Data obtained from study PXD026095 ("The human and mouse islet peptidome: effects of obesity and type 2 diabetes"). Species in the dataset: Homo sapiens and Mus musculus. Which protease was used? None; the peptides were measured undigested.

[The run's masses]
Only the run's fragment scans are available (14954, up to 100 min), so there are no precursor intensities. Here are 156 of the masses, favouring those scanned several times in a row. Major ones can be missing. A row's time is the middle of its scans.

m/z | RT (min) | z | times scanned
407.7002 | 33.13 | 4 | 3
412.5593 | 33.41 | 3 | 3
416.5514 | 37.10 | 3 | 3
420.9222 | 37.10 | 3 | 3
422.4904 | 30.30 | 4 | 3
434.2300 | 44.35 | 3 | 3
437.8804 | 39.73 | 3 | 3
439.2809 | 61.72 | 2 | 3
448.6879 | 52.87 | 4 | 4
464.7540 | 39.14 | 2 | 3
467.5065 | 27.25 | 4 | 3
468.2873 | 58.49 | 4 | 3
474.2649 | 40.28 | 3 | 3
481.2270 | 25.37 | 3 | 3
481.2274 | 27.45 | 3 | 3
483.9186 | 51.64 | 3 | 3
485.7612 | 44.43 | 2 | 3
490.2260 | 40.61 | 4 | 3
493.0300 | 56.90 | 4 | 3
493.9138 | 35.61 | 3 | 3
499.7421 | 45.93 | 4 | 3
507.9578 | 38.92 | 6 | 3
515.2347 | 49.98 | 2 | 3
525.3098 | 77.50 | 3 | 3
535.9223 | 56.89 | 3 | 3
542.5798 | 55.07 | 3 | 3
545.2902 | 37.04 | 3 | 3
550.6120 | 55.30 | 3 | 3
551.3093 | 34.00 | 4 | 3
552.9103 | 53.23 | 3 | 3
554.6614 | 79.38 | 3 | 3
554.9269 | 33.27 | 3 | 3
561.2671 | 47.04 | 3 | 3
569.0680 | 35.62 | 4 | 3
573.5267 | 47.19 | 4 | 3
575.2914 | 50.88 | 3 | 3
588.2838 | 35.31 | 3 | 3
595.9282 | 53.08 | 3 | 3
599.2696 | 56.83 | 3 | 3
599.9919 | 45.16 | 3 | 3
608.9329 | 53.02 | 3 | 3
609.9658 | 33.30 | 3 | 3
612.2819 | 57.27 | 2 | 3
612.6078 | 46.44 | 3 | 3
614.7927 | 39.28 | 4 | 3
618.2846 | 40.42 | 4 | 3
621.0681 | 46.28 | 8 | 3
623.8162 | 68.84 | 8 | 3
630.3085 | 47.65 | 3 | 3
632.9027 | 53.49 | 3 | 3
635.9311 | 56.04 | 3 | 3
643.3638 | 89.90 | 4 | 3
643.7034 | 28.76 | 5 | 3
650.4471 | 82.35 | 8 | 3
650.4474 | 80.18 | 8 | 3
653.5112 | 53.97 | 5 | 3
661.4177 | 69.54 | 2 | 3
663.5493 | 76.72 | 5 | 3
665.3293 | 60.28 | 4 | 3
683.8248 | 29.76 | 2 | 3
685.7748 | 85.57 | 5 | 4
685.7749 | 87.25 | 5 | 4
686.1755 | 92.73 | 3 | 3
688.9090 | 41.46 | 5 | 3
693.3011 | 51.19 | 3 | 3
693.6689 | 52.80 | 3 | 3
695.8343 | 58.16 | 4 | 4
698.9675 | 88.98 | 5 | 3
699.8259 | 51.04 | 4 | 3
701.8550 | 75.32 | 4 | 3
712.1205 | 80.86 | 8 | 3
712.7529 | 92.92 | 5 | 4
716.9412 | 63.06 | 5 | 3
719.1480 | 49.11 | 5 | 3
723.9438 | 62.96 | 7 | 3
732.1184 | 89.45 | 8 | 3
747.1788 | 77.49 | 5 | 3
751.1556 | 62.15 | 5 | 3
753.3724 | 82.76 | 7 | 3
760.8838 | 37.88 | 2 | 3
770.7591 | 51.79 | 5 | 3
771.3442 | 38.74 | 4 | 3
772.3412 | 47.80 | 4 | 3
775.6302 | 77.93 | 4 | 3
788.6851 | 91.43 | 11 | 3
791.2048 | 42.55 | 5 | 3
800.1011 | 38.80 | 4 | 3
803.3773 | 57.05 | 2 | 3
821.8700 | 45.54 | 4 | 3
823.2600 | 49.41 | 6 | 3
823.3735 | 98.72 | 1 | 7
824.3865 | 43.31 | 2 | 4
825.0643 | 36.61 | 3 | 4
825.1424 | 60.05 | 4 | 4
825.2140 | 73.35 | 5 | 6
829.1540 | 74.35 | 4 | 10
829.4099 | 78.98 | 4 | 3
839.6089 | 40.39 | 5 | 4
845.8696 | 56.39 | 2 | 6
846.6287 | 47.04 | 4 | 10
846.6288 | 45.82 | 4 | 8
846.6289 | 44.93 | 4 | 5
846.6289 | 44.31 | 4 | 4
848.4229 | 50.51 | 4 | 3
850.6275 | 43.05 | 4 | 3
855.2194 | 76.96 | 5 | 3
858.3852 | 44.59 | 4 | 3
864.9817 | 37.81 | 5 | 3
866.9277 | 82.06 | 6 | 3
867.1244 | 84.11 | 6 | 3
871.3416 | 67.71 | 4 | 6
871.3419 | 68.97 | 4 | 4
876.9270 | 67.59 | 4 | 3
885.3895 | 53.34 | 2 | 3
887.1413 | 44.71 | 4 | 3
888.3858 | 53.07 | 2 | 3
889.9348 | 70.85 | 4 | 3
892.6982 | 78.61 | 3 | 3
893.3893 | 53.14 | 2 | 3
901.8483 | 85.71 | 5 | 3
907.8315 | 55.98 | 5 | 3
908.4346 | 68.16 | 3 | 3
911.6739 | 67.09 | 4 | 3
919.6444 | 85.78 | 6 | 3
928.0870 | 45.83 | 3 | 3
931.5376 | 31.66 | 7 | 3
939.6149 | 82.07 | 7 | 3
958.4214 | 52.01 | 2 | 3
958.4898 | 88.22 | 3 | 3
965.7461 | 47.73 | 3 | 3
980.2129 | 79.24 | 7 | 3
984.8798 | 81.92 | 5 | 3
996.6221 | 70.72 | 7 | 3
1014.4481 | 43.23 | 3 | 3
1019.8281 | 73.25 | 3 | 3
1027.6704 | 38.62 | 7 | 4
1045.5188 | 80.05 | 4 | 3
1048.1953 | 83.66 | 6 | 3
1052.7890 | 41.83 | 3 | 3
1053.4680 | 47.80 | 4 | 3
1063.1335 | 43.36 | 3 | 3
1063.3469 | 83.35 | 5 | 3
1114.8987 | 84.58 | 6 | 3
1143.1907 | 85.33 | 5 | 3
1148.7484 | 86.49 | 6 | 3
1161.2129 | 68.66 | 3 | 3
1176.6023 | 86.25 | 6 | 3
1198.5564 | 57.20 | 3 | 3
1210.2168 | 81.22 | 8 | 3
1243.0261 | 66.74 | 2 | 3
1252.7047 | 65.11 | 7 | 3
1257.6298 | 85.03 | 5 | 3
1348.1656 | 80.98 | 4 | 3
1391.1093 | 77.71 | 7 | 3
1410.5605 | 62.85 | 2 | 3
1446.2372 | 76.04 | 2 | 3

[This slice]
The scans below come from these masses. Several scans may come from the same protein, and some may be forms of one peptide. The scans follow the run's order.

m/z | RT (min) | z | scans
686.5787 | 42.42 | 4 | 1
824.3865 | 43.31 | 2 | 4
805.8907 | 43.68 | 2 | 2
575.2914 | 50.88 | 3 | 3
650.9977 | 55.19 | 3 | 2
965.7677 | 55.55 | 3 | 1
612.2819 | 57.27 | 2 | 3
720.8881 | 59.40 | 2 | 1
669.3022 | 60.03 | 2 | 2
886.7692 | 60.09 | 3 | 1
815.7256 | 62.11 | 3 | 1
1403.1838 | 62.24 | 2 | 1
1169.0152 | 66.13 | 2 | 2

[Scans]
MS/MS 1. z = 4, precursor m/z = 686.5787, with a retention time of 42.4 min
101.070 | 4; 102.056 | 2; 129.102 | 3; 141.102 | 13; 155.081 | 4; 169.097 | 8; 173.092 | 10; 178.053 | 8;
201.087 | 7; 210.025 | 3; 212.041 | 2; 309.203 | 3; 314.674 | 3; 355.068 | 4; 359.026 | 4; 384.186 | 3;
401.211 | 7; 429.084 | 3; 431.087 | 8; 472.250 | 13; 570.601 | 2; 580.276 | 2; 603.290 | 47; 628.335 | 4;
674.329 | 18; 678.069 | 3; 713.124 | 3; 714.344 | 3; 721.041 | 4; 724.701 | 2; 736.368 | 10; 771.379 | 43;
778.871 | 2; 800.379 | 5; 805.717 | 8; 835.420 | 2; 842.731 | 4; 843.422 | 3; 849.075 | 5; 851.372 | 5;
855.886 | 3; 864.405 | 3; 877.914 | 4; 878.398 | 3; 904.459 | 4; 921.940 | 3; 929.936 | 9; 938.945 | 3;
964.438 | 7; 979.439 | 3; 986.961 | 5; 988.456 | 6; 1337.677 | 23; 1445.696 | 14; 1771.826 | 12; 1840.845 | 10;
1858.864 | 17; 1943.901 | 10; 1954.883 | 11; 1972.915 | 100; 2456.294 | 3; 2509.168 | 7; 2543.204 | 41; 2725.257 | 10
Top candidate: AEQDEMRLELQRSANSNPAMAPRE, good, 90%
Protein: Somatostatin (SST, P61278, Homo sapiens)
Annotated peaks: y3 = 401.211, y4 = 472.250, y5 = 603.290, y6 = 674.329, y7 = 771.379, y21^3+ = 805.717, y22 = 2543.204, b2 = 201.087, b15 = 1771.826, b16 = 1858.864, b16^2+ = 929.936, b17 = 1972.915, b17^2+ = 986.961, b19^3+ = 714.344, y3-NH3 = 384.186, b15-NH3^2+ = 877.914, b16-H2O = 1840.845, b17-H2O = 1954.883, a2 = 173.092, internal PA-CO = 141.102, internal PA = 169.097, imm(Q) = 101.070, imm(E) = 102.056

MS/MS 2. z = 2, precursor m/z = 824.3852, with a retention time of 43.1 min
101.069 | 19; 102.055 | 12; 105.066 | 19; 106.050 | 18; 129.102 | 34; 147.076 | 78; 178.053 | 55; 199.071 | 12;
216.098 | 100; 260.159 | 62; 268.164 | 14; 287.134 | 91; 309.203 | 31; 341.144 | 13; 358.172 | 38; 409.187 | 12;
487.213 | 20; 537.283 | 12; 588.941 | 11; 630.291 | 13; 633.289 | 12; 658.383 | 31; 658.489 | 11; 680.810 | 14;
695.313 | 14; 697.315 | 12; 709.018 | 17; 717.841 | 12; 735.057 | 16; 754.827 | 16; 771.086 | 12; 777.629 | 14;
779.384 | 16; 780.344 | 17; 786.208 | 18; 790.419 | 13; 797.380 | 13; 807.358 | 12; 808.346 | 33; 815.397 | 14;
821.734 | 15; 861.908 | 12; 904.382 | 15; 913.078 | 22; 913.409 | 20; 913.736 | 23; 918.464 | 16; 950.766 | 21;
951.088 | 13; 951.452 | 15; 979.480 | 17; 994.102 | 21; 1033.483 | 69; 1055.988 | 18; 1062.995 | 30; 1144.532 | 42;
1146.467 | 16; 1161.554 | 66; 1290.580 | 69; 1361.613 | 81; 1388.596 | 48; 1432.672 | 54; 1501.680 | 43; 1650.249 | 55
Top candidate: SQAAEQDEMRLELQ, firm, 99%
Protein: Somatostatin (SST, P61278, Homo sapiens)
Annotated peaks: y1 = 147.076, y2 = 260.159, y5 = 658.383, y7 = 918.464, y8 = 1033.483, y9 = 1161.554, y10 = 1290.580, y11 = 1361.613, y12 = 1432.672, b2 = 216.098, b3 = 287.134, b4 = 358.172, b5 = 487.213, b10 = 1146.467, b11^2+ = 630.291, b12 = 1388.596, b13 = 1501.680, y9-NH3 = 1144.532, b2-NH3 = 199.071, b4-NH3 = 341.144, imm(Q) = 101.069, imm(E) = 102.055

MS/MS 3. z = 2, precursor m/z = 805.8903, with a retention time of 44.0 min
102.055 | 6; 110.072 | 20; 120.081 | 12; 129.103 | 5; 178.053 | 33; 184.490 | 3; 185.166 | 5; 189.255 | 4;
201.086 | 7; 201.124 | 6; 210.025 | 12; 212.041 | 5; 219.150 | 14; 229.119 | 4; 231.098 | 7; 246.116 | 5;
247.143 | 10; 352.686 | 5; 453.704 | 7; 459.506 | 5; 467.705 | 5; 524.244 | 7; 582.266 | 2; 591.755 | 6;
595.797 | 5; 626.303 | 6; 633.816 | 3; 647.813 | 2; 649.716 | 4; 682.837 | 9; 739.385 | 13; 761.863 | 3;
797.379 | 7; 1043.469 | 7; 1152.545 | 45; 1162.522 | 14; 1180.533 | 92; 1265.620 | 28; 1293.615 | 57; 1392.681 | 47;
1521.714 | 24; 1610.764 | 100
Top candidate: FVNQHLC(+57.02)GSHLVEA, firm, 99%
Protein: Insulin (INS, P01308, Homo sapiens) (or a close relative)
Annotated peaks: b2 = 247.143, b5 = 626.303, b6 = 739.385, b9 = 1043.469, b10 = 1180.533, b11 = 1293.615, b12 = 1392.681, b13 = 1521.714, y2-H2O = 201.086, b10-H2O = 1162.522, a2 = 219.150, a11 = 1265.620, precursor-NH3^2+ = 797.379, precursor = 1610.764, internal VE-CO = 201.124, internal VE = 229.119, imm(E) = 102.055, imm(H) = 110.072, imm(F) = 120.081

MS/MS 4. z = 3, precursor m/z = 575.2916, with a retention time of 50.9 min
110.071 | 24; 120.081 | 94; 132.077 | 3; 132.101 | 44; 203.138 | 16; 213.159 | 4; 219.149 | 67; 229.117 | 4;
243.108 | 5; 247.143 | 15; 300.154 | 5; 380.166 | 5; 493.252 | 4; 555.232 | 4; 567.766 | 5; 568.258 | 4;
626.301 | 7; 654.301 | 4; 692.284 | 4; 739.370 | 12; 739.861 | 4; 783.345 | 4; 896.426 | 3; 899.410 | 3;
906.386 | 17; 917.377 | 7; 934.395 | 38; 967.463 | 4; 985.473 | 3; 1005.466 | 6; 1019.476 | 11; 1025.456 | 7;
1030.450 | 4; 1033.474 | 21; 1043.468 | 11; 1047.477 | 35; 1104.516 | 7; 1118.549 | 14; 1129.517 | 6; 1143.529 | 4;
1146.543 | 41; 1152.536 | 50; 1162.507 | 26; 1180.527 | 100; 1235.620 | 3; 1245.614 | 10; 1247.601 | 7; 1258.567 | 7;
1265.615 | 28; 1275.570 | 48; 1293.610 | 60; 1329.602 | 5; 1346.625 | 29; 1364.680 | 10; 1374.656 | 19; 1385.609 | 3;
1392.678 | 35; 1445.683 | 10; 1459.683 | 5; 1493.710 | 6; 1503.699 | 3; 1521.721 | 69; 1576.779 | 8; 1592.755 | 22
Relative to scan 3, this peptide measures about 113.09 Da heavier. The peaks in common include that scan's b2, b5, b9, b10, b11, b12 and b13.
Top candidate: FVNQHLC(+57.02)GSHLVEAL, firm, 99%
Protein: Insulin (INS, P01308, Homo sapiens) (or a close relative)
Annotated peaks: y1 = 132.101, y2 = 203.138, y9 = 985.473, y11 = 1235.620, y14 = 1576.779, b2 = 247.143, b5 = 626.301, b7 = 899.410, b9 = 1043.468, b10 = 1180.527, b11 = 1293.610, b12 = 1392.678, b13 = 1521.721, b14 = 1592.755, y9-H2O = 967.463, b9-H2O = 1025.456, b10-H2O = 1162.507, b12-H2O = 1374.656, b13-H2O = 1503.699, a2 = 219.149, a10 = 1152.536, a11 = 1265.615, a12 = 1364.680, internal LV = 213.159, internal VE = 229.117, internal NQ = 243.108, internal VEA = 300.154, internal NQH = 380.166, internal NQHL = 493.252, imm(H) = 110.071, imm(F) = 120.081

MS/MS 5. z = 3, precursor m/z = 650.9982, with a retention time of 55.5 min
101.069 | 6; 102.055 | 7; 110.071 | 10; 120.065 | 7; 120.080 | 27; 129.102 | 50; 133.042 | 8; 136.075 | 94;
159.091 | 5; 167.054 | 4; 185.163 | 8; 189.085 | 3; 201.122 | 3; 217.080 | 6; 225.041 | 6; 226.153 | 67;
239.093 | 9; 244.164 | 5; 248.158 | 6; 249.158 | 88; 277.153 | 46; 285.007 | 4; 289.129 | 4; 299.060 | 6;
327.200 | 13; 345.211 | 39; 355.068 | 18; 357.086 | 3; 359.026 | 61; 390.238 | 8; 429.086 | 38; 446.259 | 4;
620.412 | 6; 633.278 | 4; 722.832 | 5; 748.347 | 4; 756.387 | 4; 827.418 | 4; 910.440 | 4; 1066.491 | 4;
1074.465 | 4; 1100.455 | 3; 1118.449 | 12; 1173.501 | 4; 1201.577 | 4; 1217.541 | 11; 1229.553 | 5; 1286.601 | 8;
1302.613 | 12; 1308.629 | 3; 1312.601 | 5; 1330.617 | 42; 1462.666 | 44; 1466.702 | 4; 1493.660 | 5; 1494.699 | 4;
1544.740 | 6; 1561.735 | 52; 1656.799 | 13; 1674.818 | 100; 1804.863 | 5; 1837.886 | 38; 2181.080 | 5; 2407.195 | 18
Top candidate: LYLVC(+57.02)GERGFFYTPKT, firm, 99%
Protein: Insulin (INS, P01308, Homo sapiens) (or a close relative)
Annotated peaks: y1 = 120.065, y2 = 248.158, y3 = 345.211, y4 = 446.259, y6 = 756.387, y12 = 1462.666, y13 = 1561.735, y14 = 1674.818, y15 = 1837.886, b2 = 277.153, b3 = 390.238, y1-H2O = 102.055, y3-H2O = 327.200, y12-H2O^2+ = 722.832, y14-H2O = 1656.799, y15-H2O^2+ = 910.440, a2 = 249.158, internal PK = 226.153, imm(F) = 120.080, imm(C(cam)) = 133.042, imm(Y) = 136.075

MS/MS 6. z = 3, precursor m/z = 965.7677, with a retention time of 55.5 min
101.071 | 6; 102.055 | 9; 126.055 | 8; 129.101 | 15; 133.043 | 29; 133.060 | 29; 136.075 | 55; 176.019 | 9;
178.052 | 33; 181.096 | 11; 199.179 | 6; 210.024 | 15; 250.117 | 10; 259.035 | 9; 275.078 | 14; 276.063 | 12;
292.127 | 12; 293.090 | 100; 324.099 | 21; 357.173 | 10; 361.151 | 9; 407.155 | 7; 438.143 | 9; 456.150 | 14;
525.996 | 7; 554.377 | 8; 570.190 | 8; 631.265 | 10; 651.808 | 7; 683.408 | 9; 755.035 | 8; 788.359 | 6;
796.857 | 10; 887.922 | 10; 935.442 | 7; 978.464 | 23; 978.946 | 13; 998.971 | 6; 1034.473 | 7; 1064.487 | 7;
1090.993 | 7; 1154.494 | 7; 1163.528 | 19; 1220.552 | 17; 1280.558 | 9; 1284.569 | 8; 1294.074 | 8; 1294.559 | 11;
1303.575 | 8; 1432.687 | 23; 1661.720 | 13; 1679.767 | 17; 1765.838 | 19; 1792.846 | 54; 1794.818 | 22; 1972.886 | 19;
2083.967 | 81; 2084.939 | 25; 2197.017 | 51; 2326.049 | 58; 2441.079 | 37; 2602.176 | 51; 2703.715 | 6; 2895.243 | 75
Top candidate: KRGIVEQC(+57.02)C(+57.02)TSIC(+57.02)SLYQLENYC(+57.02)N, firm, 99%
Protein: Insulin (INS, P01308, Homo sapiens)
Annotated peaks: y1 = 133.060, y2 = 293.090, y3 = 456.150, y4 = 570.190, y10 = 1303.575, b5 = 554.377, b6 = 683.408, b12 = 1432.687, b13^2+ = 796.857, b14 = 1679.767, b15 = 1792.846, b16^2+ = 978.464, b17 = 2083.967, b18 = 2197.017, b19 = 2326.049, b19^2+ = 1163.528, b20^2+ = 1220.552, y2-H2O = 275.078, y2-NH3 = 276.063, y3-H2O = 438.143, b11-NH3^2+ = 651.808, b13-NH3^2+ = 788.359, b14-H2O = 1661.720, b15-H2O^2+ = 887.922, internal YQ = 292.127, internal YC(+57.02) = 324.099, internal VEQ = 357.173, internal SIC(+57.02) = 361.151, internal ENY = 407.155, imm(Q) = 101.071, imm(E) = 102.055, imm(C(cam)) = 133.043, imm(Y) = 136.075

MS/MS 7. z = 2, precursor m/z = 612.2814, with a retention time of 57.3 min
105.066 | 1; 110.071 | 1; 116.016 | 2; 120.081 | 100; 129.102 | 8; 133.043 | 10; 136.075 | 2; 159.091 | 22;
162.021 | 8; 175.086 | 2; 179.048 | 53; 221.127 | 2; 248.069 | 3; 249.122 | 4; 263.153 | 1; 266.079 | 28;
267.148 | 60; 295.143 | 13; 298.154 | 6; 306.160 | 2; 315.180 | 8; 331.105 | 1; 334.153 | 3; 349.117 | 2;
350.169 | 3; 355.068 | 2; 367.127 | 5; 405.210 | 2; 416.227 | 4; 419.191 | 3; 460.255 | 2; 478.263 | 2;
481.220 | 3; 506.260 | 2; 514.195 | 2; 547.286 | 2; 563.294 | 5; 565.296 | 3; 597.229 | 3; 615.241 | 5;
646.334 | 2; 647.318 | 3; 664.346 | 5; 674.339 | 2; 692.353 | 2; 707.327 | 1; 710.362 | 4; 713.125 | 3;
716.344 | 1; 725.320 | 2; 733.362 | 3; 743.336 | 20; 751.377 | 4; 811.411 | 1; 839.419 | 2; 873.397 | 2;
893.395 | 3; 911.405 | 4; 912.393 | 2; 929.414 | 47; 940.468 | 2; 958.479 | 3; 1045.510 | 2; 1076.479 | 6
Top candidate: FFWKTFTSC(+57.02), firm, 99%
Protein: Somatostatin (SST, P61278, Homo sapiens)
Annotated peaks: y1 = 179.048, y2 = 266.079, y3 = 367.127, y4 = 514.195, y5 = 615.241, y6 = 743.336, y7 = 929.414, y8 = 1076.479, b2 = 295.143, b3 = 481.220, b5 = 710.362, b7 = 958.479, b8 = 1045.510, y2-H2O = 248.069, y3-H2O = 349.117, y5-H2O = 597.229, y6-H2O = 725.320, y7-H2O = 911.405, y7-NH3 = 912.393, b5-H2O = 692.353, b6-H2O = 839.419, b7-H2O = 940.468, a2 = 267.148, internal TF-CO = 221.127, internal TF = 249.122, internal FW-CO = 306.160, internal WK = 315.180, internal FW = 334.153, internal TFT = 350.169, internal WKT = 416.227, internal KTFT = 478.263, internal FWKT = 563.294, imm(F) = 120.081, imm(C(cam)) = 133.043, imm(W) = 159.091

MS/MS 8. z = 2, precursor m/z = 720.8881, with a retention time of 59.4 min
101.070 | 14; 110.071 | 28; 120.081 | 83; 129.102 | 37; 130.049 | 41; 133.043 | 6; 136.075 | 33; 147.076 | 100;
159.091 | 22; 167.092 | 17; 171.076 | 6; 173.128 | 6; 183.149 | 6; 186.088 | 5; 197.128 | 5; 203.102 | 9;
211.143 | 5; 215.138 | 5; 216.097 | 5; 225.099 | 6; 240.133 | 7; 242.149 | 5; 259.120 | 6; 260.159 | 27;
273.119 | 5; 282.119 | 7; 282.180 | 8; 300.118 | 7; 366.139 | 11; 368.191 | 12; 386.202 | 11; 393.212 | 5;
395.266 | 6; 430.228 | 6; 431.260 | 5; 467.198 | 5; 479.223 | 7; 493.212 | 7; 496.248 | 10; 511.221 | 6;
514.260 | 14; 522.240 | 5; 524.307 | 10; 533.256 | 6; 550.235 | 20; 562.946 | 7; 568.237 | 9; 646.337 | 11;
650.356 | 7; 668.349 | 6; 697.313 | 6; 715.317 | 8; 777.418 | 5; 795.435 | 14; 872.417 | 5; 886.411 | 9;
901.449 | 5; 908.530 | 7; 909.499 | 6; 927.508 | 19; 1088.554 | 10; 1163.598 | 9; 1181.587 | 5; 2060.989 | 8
Top candidate: GAGSLQPLALEGSLQ, firm, 99%
Protein: Insulin (INS, P01308, Homo sapiens)
Annotated peaks: y1 = 147.076, y2 = 260.159, y5 = 533.256, y6 = 646.337, y9 = 927.508, b3 = 186.088, b4 = 273.119, b5 = 386.202, b6 = 514.260, b9 = 795.435, b10 = 908.530, y1-NH3 = 130.049, y2-H2O = 242.149, y9-H2O = 909.499, b5-H2O = 368.191, b6-H2O = 496.248, b9-H2O = 777.418, b13-H2O = 1163.598, a2 = 101.070, internal AGS = 216.097, internal PLA = 282.180, internal PLAL = 395.266, internal PLALE = 524.307

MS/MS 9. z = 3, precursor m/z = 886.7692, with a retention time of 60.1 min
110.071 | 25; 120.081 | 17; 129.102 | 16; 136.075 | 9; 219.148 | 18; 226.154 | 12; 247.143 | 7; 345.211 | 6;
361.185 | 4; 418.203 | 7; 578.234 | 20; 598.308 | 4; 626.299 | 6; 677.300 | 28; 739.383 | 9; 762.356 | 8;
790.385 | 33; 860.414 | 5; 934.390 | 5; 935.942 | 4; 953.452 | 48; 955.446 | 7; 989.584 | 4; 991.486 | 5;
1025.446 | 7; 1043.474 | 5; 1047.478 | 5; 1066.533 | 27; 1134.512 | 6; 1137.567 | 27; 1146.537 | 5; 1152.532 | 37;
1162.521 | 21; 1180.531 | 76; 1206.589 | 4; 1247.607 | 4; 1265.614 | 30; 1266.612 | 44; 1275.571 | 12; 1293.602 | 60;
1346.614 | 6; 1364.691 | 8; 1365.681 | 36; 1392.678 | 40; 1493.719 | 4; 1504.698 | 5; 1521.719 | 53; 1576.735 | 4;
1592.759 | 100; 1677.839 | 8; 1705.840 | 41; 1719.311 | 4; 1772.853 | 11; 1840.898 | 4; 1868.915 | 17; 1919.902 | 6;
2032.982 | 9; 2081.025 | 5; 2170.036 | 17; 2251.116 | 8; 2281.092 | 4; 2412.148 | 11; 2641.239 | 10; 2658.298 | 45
Relative to scan 4, the neutral mass is about 934.43 Da heavier. Recurring here: that scan's b2, b5, b9, b10, b11, b12, b13 and b14. Shifted by that mass: that scan's y1 to 1066.533 (y9 here), y2 to 1137.567 (y10 here), y9 to 1919.902 (y17 here), y11 to 2170.036 (y19 here).
Top candidate: FVNQHLC(+57.02)GSHLVEALYLVC(+57.02)GERG, firm, 99%
Protein: Insulin (INS, P01308, Homo sapiens) (or a close relative)
Annotated peaks: y4 = 418.203, y5 = 578.234, y6 = 677.300, y7 = 790.385, y8 = 953.452, y9 = 1066.533, y10 = 1137.567, y11 = 1266.612, y12 = 1365.681, y17 = 1919.902, y18 = 2032.982, y19 = 2170.036, y21 = 2412.148, y21^2+ = 1206.589, b2 = 247.143, b3 = 361.185, b5 = 626.299, b6 = 739.383, b9 = 1043.474, b10 = 1180.531, b11 = 1293.602, b12 = 1392.678, b13 = 1521.719, b14 = 1592.759, b15 = 1705.840, b16 = 1868.915, b17^2+ = 991.486, y22-NH3^2+ = 1247.607, b9-H2O = 1025.446, b10-H2O = 1162.521, b13-NH3 = 1504.698, b20-NH3 = 2281.092, a2 = 219.148, a5 = 598.308, a10 = 1152.532, a11 = 1265.614, a12 = 1364.691, a13 = 1493.719, a15 = 1677.839, a16 = 1840.898, imm(H) = 110.071, imm(F) = 120.081, imm(Y) = 136.075

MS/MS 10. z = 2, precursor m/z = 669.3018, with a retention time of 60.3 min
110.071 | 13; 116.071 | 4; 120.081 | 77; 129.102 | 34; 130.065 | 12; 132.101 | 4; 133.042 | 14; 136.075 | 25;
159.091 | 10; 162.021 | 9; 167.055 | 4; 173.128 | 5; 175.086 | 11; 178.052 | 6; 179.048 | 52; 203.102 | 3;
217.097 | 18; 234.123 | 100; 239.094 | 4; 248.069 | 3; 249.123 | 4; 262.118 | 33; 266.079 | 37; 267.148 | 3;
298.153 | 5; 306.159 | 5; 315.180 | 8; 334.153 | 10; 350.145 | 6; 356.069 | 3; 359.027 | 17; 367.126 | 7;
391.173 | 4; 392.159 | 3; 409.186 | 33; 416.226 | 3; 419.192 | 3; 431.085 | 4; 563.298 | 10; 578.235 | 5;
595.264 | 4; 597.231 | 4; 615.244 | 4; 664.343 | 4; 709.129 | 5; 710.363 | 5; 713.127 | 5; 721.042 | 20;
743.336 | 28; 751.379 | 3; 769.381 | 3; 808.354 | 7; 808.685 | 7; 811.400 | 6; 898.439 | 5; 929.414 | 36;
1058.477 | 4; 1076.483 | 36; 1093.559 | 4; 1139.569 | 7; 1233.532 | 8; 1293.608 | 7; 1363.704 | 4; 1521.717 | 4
Relative to scan 7, the neutral mass is about 114.04 Da heavier. Shared peaks include that scan's y1, y2, y3, y5, y6, y7 and y8. Shifted by that mass: scan 7's b2 to 409.186 (b3 here), b3 to 595.264 (b4 here).
Top candidate: NFFWKTFTSC(+57.02), firm, 98%
Protein: Somatostatin (SST, P61278, Homo sapiens)
Annotated peaks: y1 = 179.048, y2 = 266.079, y3 = 367.126, y5 = 615.244, y6 = 743.336, y7 = 929.414, y8 = 1076.483, b2 = 262.118, b3 = 409.186, b4 = 595.264, y2-H2O = 248.069, y5-H2O = 597.231, y8-H2O = 1058.477, b3-H2O = 391.173, b3-NH3 = 392.159, b4-NH3 = 578.235, a2 = 234.123, internal TF = 249.123, internal FW-CO = 306.159, internal WK = 315.180, internal FW = 334.153, internal WKT = 416.226, internal FWKT = 563.298, imm(F) = 120.081, imm(C(cam)) = 133.042, imm(W) = 159.091

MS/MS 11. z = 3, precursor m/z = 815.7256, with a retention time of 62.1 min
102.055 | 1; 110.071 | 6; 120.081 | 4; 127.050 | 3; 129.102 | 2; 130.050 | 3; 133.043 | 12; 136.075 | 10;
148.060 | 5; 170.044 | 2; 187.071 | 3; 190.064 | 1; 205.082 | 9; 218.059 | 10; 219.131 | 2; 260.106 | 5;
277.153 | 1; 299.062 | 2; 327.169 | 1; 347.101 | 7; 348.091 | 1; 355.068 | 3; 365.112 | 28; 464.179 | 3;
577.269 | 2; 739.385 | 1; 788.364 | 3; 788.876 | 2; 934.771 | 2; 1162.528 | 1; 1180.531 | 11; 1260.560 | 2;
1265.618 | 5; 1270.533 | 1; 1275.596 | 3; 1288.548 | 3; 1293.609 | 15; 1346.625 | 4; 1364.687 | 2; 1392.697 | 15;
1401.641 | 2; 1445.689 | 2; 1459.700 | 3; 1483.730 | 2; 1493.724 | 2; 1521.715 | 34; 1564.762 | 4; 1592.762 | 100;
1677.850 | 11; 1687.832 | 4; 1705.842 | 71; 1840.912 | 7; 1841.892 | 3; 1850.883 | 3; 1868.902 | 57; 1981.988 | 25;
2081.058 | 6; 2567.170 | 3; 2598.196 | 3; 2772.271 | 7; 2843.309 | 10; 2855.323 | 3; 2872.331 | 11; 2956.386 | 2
Relative to scan 9, the neutral mass is about 213.13 Da lighter. Shared peaks include scan 9's b6, b10, b11, b13, b14, b15 and b16. Shifted by that mass: scan 9's y5 to 365.112 (y3 here), y6 to 464.179 (y4 here).
Top candidate: FVNQHLC(+57.02)GSHLVEALYLVC(+57.02)GE, firm, 99%
Protein: Insulin (INS, P01308, Homo sapiens) (or a close relative)
Annotated peaks: y1 = 148.060, y2 = 205.082, y3 = 365.112, y4 = 464.179, y5 = 577.269, b6 = 739.385, b10 = 1180.531, b11 = 1293.609, b13 = 1521.715, b14 = 1592.762, b15 = 1705.842, b16 = 1868.902, b17 = 1981.988, b18 = 2081.058, y1-H2O = 130.050, y2-H2O = 187.071, y3-H2O = 347.101, b11-H2O = 1275.596, b14-NH3^2+ = 788.364, b15-H2O = 1687.832, b16-H2O = 1850.883, a11 = 1265.618, a13 = 1493.724, a14 = 1564.762, a15 = 1677.850, a16 = 1840.912, internal C(+57.02)G-CO = 190.064, internal C(+57.02)G = 218.059, internal VC(+57.02) = 260.106, internal LY = 277.153, imm(E) = 102.055, imm(H) = 110.071, imm(F) = 120.081, imm(C(cam)) = 133.043, imm(Y) = 136.075

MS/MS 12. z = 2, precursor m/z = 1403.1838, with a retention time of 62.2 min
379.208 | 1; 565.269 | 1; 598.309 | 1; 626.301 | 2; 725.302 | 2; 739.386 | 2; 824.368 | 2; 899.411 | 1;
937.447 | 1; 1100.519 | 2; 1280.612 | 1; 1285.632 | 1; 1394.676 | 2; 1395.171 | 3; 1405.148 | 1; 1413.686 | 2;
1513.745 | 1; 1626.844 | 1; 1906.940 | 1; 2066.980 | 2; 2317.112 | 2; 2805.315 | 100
Relative to scan 9, the neutral mass is about 147.07 Da heavier. Shared peaks include scan 9's b5 and b6. Moved by the same mass: scan 9's y4 to 565.269 (y5 here), y5 to 725.302 (y6 here), y6 to 824.368 (y7 here), y7 to 937.447 (y8 here), y8 to 1100.519 (y9 here).
Top candidate: FVNQHLC(+57.02)GSHLVEALYLVC(+57.02)GERGF, good, 90%
Protein: Insulin (INS, P01308, Homo sapiens) (or a close relative)
Annotated peaks: y3 = 379.208, y5 = 565.269, y6 = 725.302, y7 = 824.368, y8 = 937.447, y9 = 1100.519, y12 = 1413.686, y17 = 1906.940, y18 = 2066.980, y20 = 2317.112, b5 = 626.301, b6 = 739.386, b7 = 899.411, a5 = 598.309, precursor-NH3^2+ = 1394.676, precursor-NH3^2+ iso1 = 1395.171

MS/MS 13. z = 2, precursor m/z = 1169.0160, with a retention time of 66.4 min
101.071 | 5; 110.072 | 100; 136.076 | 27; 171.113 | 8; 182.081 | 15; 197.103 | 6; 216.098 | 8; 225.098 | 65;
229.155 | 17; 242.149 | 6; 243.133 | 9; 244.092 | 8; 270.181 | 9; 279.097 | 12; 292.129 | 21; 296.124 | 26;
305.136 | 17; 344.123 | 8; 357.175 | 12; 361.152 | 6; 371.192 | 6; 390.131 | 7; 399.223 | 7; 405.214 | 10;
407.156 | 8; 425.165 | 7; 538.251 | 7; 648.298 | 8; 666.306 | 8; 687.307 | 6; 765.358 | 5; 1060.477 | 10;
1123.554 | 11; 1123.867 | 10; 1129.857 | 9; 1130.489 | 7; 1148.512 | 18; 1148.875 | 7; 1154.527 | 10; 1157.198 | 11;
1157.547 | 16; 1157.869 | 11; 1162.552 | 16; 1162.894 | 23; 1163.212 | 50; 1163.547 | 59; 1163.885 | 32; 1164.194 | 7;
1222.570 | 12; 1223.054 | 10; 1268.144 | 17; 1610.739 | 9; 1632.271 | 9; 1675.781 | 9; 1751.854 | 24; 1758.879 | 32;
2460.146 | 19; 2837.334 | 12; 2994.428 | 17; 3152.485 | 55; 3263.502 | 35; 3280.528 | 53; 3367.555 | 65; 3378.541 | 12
Top candidate: GIVEQC(+57.02)C(+57.02)TSIC(+57.02)SLYQLENY, good, 90%
Protein: Insulin (INS, P01308, Homo sapiens)
Annotated peaks: y1 = 182.081, y2 = 296.124, y3 = 425.165, y4 = 538.251, y5 = 666.306, b2 = 171.113, b3 = 270.181, b4 = 399.223, b6 = 687.307, b10 = 1148.512, y2-NH3 = 279.097, y3-H2O = 407.156, y5-H2O = 648.298, b10-H2O = 1130.489, imm(Q) = 101.071, imm(Y) = 136.076

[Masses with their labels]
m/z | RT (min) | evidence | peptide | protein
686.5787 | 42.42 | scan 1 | AEQDEMRLELQRSANSNPAMAPRE | SST
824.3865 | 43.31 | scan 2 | SQAAEQDEMRLELQ | SST
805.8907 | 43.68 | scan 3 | FVNQHLC(+57.02)GSHLVEA | INS (or a close relative)
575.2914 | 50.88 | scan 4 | FVNQHLC(+57.02)GSHLVEAL | INS (or a close relative)
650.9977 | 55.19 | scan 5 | LYLVC(+57.02)GERGFFYTPKT | INS (or a close relative)
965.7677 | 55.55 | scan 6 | KRGIVEQC(+57.02)C(+57.02)TSIC(+57.02)SLYQLENYC(+57.02)N | INS
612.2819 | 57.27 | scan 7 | FFWKTFTSC(+57.02) | SST
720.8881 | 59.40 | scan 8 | GAGSLQPLALEGSLQ | INS
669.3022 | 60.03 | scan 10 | NFFWKTFTSC(+57.02) | SST
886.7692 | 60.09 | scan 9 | FVNQHLC(+57.02)GSHLVEALYLVC(+57.02)GERG | INS (or a close relative)
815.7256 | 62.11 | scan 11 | FVNQHLC(+57.02)GSHLVEALYLVC(+57.02)GE | INS (or a close relative)
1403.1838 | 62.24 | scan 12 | FVNQHLC(+57.02)GSHLVEALYLVC(+57.02)GERGF | INS (or a close relative)
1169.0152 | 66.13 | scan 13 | GIVEQC(+57.02)C(+57.02)TSIC(+57.02)SLYQLENY | INS

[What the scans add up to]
- Scans 1, 2, 7 and 10: 4 peptides of Somatostatin (SST, P61278, Homo sapiens). These scans cover residues 74-100 and 107-116 of its 116 residues.
- Scans 3, 4, 5, 6, 8, 9, 11, 12 and 13: 9 peptides of Insulin (INS, P01308, Homo sapiens). These scans cover residues 25-54 and 73-110 of its 110 residues. 6 of the peptides could also come from a close relative.